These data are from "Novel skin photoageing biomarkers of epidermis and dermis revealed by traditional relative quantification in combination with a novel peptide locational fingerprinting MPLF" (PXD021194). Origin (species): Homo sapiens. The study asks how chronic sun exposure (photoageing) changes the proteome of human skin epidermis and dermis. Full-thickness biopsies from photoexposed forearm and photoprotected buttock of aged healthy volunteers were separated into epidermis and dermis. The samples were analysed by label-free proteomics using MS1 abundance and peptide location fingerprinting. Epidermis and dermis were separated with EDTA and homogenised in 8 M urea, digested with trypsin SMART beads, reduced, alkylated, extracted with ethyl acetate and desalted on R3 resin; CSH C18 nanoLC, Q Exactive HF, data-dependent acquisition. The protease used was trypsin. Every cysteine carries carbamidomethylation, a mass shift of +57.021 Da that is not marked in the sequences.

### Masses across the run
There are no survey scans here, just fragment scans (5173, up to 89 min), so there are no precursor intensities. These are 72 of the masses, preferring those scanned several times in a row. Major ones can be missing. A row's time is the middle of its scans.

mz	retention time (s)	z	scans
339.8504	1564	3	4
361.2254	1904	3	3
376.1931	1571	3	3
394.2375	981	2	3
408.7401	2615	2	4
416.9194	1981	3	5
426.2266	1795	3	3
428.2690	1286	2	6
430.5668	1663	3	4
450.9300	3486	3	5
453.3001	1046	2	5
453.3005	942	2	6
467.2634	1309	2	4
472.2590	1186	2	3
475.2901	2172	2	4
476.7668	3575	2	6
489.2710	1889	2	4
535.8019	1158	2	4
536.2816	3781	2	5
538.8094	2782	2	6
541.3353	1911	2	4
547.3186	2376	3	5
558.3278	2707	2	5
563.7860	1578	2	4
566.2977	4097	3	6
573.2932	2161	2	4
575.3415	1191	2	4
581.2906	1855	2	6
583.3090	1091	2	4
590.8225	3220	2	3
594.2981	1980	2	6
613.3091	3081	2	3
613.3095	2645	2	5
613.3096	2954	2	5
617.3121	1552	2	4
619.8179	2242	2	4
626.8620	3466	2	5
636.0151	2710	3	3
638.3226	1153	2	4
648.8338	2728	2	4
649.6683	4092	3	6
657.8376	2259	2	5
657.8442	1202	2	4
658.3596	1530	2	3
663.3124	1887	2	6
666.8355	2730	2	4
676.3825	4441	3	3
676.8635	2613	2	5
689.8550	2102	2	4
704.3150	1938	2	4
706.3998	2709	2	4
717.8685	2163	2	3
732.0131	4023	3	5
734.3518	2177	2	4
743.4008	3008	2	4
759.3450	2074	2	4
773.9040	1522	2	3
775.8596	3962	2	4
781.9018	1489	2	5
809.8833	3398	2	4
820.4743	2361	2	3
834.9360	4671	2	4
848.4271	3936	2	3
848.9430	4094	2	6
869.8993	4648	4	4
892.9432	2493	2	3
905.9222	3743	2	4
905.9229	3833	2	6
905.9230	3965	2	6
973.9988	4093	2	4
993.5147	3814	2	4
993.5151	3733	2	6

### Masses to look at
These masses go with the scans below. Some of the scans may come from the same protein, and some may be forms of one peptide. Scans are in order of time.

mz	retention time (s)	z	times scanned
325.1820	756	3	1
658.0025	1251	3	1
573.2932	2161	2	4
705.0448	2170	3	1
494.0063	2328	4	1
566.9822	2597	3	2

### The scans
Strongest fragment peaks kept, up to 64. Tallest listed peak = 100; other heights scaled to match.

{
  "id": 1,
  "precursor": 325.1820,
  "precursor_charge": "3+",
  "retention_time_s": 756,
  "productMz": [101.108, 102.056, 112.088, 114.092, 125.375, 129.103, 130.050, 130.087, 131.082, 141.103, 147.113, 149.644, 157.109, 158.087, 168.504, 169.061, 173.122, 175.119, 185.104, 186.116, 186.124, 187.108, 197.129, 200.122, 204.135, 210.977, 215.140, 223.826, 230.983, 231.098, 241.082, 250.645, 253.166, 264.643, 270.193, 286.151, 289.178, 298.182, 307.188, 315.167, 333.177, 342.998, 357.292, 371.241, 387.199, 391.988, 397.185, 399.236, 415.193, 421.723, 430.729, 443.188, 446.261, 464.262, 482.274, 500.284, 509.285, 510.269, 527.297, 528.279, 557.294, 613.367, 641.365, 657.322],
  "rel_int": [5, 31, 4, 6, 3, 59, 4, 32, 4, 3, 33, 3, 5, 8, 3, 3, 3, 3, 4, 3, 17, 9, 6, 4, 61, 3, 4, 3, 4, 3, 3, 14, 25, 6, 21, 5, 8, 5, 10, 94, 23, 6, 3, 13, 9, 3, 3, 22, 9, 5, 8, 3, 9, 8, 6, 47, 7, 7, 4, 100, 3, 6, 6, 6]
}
Marked peaks:
101.11 → K immonium
102.06 → E immonium
112.09 → R-NH3 immonium
129.10 → y1-H2O
130.09 → y1-NH3
147.11 → y1
158.09 → y3-H2O^2
186.12 → y2-H2O
187.11 → y2-NH3
200.12 → b3^2
204.14 → y2
253.17 → b2-NH3
264.64 → b4^2
270.19 → b2
286.15 → int RE
315.17 → y3-H2O
333.18 → y3
371.24 → a3
397.19 → int REE-H2O
399.24 → b3
415.19 → int REE
421.72 → y7-H2O^2
430.73 → y7^2
446.26 → y4
500.28 → a4
510.27 → b4-H2O
528.28 → b4
557.29 → y5-H2O
613.37 → a5
641.37 → b5
Possible peptides: {"LREEIEGK": "almost certain"}
From: Periostin (POSTN, Q15063)

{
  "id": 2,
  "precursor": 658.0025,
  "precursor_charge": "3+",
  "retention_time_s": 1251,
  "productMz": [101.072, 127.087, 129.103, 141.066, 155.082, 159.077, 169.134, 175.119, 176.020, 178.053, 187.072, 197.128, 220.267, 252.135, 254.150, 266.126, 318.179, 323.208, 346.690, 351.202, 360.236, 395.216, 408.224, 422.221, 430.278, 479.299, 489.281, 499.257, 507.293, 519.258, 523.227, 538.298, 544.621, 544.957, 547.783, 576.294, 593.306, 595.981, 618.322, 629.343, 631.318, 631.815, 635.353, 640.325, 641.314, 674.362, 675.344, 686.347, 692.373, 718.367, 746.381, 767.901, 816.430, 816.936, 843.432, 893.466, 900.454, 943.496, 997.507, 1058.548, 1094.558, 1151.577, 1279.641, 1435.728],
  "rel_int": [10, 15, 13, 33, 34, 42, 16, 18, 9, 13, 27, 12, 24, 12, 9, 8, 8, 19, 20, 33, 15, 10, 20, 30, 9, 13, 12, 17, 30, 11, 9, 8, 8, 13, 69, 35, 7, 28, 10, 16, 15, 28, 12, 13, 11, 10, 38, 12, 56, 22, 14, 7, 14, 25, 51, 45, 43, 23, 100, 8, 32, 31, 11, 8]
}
Marked peaks:
101.07 → Q immonium
127.09 → int PG-CO
155.08 → int PG
159.08 → a2
169.13 → int PV-CO
175.12 → y1
187.07 → b2
197.13 → int PV
252.14 → int PGP
254.15 → int GPV
351.20 → int PGPV
360.24 → y3
408.22 → int PGPVG
422.22 → y8^2
489.28 → y4
499.26 → y10^2
507.29 → int PGPVGV
519.26 → b6-H2O
538.30 → int PVGVQG
547.78 → y11^2
576.29 → y12^2
595.98 → y19^3
618.32 → y5
631.32 → y13-H2O^2
631.82 → y13-NH3^2
640.33 → y13^2
675.34 → y6
718.37 → y15^2
746.38 → y7
767.90 → y16^2
816.43 → y17^2
816.94 → y17^2 isotope
843.43 → y8
893.47 → y19^2
900.45 → y9
997.51 → y10
1094.56 → y11
1151.58 → y12
1279.64 → y13
1435.73 → y15
Possible peptides: {"GEPGPVGVQGPPGPAGEEGKR": "almost certain"}
From: Collagen alpha-1(I) chain (COL1A1, P02452)

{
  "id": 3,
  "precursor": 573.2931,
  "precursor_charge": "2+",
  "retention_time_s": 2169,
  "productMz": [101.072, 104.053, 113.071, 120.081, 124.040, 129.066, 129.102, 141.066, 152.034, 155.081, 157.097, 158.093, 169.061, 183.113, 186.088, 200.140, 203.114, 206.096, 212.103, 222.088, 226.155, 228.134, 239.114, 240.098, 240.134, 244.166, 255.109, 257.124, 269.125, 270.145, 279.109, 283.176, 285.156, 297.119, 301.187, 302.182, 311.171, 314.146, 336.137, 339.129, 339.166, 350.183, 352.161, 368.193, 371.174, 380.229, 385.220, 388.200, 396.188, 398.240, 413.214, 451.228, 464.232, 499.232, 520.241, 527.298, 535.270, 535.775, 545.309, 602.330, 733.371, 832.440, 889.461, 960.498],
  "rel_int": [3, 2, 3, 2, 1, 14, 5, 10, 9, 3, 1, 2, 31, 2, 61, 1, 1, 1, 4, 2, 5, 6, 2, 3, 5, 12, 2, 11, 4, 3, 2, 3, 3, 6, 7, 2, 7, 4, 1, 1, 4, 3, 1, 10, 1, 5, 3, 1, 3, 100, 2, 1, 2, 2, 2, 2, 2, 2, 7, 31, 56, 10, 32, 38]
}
Marked peaks:
101.07 → Q immonium
104.05 → M immonium
120.08 → F immonium
129.07 → int AG
129.10 → y1-H2O
155.08 → int PG
157.10 → int GV
158.09 → a2
169.06 → b2-NH3
186.09 → b2
226.16 → y2-H2O
228.13 → int AGV
239.11 → b3-H2O
240.10 → b3-NH3
244.17 → y2
257.12 → b3
283.18 → y3-H2O
297.12 → b4-NH3
301.19 → y3
314.15 → b4
336.14 → int MGF
380.23 → y4-H2O
385.22 → a5
396.19 → b5-NH3
398.24 → y4
413.21 → b5
545.31 → y5
602.33 → y6
733.37 → y7
832.44 → y8
889.46 → y9
960.50 → y10
Possible peptides: {"GQAGVMGFPGPK": "almost certain"}
From: Collagen alpha-1(I) chain (COL1A1, P02452)

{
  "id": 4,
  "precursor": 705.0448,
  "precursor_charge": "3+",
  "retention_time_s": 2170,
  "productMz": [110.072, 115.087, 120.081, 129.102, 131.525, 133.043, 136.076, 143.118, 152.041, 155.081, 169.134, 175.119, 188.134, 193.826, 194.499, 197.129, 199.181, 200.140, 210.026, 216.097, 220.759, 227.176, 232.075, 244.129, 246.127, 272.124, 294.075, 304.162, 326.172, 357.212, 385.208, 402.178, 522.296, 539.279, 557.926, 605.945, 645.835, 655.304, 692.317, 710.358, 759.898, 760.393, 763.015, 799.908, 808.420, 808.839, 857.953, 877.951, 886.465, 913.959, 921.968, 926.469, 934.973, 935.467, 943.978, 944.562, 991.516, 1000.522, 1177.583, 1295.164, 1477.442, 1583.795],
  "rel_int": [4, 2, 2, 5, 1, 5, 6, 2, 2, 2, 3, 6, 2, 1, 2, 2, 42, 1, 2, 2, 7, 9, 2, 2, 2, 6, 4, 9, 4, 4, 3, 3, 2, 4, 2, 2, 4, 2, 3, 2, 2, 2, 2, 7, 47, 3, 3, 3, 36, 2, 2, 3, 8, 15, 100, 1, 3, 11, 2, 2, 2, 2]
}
Marked peaks:
169.13 → int VP-CO
175.12 → y1
197.13 → int VP
199.18 → a2
227.18 → b2
272.12 → int DGV
304.16 → y2
326.17 → int PVE
385.21 → int IDGV
645.84 → y10^2
710.36 → y11^2
759.90 → y12^2
760.39 → y12^2 isotope
799.91 → y13-NH3^2
808.42 → y13^2
857.95 → y14^2
877.95 → y15-NH3^2
886.47 → y15^2
934.97 → y16-H2O^2
935.47 → y16-NH3^2
943.98 → y16^2
991.52 → y17-H2O^2
1000.52 → y17^2
1177.58 → y9
Possible peptides: {"IIDGVPVEITEKETREER": "almost certain"}
From: Periostin (POSTN, Q15063)

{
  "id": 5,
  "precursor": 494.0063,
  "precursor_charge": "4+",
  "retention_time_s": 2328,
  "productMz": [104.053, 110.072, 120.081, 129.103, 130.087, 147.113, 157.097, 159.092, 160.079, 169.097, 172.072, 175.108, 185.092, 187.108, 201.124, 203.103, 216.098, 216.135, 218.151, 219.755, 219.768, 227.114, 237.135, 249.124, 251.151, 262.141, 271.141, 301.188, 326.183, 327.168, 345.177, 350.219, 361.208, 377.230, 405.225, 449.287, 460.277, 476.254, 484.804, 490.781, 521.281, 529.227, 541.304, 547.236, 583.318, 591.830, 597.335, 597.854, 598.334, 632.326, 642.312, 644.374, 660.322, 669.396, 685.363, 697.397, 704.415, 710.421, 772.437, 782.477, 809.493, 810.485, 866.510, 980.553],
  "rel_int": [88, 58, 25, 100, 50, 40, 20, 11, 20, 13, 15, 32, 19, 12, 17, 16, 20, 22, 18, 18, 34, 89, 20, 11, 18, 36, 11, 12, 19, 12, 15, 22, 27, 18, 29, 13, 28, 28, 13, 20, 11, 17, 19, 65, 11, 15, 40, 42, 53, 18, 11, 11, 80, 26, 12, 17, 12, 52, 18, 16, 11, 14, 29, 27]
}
Marked peaks:
104.05 → M immonium
110.07 → H immonium
129.10 → y1-H2O
130.09 → y1-NH3
147.11 → y1
157.10 → int GV
172.07 → int NG
175.11 → int TT-CO
185.09 → int TT-H2O
203.10 → int TT
216.10 → int TN
216.14 → b2
237.14 → int HV
251.15 → int IH
262.14 → y2
271.14 → int NGV
327.17 → b3-H2O
345.18 → b3
350.22 → int VIH
361.21 → y3
449.29 → int VIHV
460.28 → y4
490.78 → y9^2
529.23 → b5-H2O
541.30 → y10^2
547.24 → b5
583.32 → y11-NH3^2
591.83 → y11^2
597.34 → y5
632.33 → a6
642.31 → b6-H2O
660.32 → b6
710.42 → y6
809.49 → y7
866.51 → y8
980.55 → y9
Possible peptides: {"SKESDIMTTNGVIHVVDK": "almost certain"}
From: Periostin (POSTN, Q15063)

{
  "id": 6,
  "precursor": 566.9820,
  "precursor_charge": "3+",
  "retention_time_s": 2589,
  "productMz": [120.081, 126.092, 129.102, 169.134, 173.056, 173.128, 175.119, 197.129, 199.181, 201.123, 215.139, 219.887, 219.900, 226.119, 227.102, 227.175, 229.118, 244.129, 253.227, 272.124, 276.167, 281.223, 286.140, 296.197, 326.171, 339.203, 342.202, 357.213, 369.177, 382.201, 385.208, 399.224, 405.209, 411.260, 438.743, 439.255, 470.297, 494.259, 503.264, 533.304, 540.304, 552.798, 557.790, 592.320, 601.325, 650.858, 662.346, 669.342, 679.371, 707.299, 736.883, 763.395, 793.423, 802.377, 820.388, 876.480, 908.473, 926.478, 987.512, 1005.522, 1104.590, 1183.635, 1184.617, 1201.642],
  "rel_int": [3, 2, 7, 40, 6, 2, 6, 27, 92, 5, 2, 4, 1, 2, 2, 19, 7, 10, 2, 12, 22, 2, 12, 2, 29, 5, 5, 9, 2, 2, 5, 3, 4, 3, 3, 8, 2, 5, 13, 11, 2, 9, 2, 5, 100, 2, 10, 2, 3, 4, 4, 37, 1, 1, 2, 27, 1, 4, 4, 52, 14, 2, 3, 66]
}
Against scan 4, this peptide measures about 414.19 Da lighter. The peaks in common include that scan's b2 and y1. Moved by the same mass, divided by the ion's charge: scan 4's y9 to 763.40 (y6 here), y10^2 to 438.74 (y7^2 here), y11^2 to 503.26 (y8^2 here), y12^2 to 552.80 (y9^2 here), y13^2 to 601.33 (y10^2 here).
Marked peaks:
169.13 → int VP-CO
173.06 → int DG
175.12 → y1
197.13 → int VP
199.18 → a2
201.12 → int ID-CO
215.14 → int IT
227.18 → b2
229.12 → int ID
272.12 → int DGV
276.17 → y2
286.14 → int IDG
296.20 → int VPV
326.17 → int PVE
342.20 → b3
369.18 → int DGVP
382.20 → y6^2
385.21 → int IDGV
399.22 → b4
405.21 → y3
438.74 → y7^2
439.26 → int PVEI
494.26 → y8-H2O^2
503.26 → y8^2
533.30 → y4
540.30 → int PVEIT
552.80 → y9^2
592.32 → y10-H2O^2
601.33 → y10^2
650.86 → y11^2
662.35 → y5
669.34 → int PVEITE
679.37 → y12^2
736.88 → y13^2
763.40 → y6
793.42 → y14^2
876.48 → y7
987.51 → y8-H2O
1005.52 → y8
1104.59 → y9
1183.64 → y10-H2O
1184.62 → y10-NH3
1201.64 → y10
Possible peptides: {"IIDGVPVEITEKETR": "almost certain"}
From: Periostin (POSTN, Q15063)

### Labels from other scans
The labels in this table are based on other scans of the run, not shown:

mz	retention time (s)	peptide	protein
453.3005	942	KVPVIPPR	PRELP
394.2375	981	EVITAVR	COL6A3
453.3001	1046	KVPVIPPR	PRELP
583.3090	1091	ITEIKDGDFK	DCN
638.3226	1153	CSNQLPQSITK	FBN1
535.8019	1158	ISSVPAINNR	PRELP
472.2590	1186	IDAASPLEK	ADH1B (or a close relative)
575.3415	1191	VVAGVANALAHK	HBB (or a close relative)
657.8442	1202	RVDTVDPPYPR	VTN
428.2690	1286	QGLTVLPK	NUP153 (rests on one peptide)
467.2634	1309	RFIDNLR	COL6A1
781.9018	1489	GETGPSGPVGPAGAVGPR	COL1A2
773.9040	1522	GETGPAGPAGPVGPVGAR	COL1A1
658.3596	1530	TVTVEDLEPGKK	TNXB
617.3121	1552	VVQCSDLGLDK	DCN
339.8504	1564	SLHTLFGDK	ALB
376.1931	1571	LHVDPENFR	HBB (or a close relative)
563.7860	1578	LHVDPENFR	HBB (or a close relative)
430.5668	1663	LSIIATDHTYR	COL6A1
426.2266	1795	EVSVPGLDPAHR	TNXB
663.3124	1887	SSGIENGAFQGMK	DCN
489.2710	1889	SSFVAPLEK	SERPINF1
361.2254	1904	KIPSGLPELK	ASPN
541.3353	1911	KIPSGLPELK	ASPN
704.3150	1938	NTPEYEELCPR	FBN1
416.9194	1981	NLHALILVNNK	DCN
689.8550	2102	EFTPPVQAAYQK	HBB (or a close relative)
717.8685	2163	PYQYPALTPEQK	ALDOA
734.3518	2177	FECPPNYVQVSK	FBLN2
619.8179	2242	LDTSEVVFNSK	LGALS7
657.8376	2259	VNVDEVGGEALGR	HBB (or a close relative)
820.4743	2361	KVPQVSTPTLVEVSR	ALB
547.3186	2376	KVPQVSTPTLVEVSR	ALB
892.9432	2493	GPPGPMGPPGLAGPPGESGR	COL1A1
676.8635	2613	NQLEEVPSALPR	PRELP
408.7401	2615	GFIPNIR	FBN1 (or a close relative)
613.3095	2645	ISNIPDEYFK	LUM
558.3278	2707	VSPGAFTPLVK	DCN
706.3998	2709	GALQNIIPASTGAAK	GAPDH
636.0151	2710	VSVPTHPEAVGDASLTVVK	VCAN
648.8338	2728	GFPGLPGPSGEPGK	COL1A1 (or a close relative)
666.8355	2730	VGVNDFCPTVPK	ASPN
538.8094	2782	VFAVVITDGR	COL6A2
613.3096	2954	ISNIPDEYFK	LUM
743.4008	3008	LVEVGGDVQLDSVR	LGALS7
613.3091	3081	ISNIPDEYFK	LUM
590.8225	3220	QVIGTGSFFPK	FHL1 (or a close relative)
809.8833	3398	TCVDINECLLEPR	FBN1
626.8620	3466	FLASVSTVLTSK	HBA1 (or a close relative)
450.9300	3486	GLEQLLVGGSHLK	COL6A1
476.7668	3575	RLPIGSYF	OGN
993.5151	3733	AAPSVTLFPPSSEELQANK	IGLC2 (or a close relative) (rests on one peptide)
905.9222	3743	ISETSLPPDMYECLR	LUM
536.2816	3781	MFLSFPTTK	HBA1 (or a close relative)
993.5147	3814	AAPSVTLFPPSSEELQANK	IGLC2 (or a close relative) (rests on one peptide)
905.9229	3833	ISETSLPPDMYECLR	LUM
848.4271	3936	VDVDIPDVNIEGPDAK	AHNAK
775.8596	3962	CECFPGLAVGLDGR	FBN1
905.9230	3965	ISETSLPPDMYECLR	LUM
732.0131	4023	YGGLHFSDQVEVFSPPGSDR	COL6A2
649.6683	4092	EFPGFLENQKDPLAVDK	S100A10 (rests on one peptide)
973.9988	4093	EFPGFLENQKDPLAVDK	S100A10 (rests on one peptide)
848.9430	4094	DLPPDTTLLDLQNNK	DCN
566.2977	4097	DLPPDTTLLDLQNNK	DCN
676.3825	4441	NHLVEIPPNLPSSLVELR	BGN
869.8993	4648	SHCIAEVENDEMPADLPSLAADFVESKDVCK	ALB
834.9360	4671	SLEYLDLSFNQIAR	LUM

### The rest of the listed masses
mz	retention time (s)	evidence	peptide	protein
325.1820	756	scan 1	LREEIEGK	POSTN
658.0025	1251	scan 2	GEPGPVGVQGPPGPAGEEGKR	COL1A1
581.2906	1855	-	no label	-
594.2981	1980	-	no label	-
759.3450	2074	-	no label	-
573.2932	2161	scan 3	GQAGVMGFPGPK	COL1A1
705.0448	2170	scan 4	IIDGVPVEITEKETREER	POSTN
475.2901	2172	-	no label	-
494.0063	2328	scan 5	SKESDIMTTNGVIHVVDK	POSTN
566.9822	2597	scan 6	IIDGVPVEITEKETR	POSTN

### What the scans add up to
- Scans 1, 4, 5 and 6: 4 peptides of Periostin (POSTN, Q15063). These scans cover residues 122-129, 609-626 and 736-753 of its 836 residues.
- Scans 2 and 3: 2 peptides of Collagen alpha-1(I) chain (COL1A1, P02452). These scans cover residues 449-469 and 575-586 of its 1464 residues.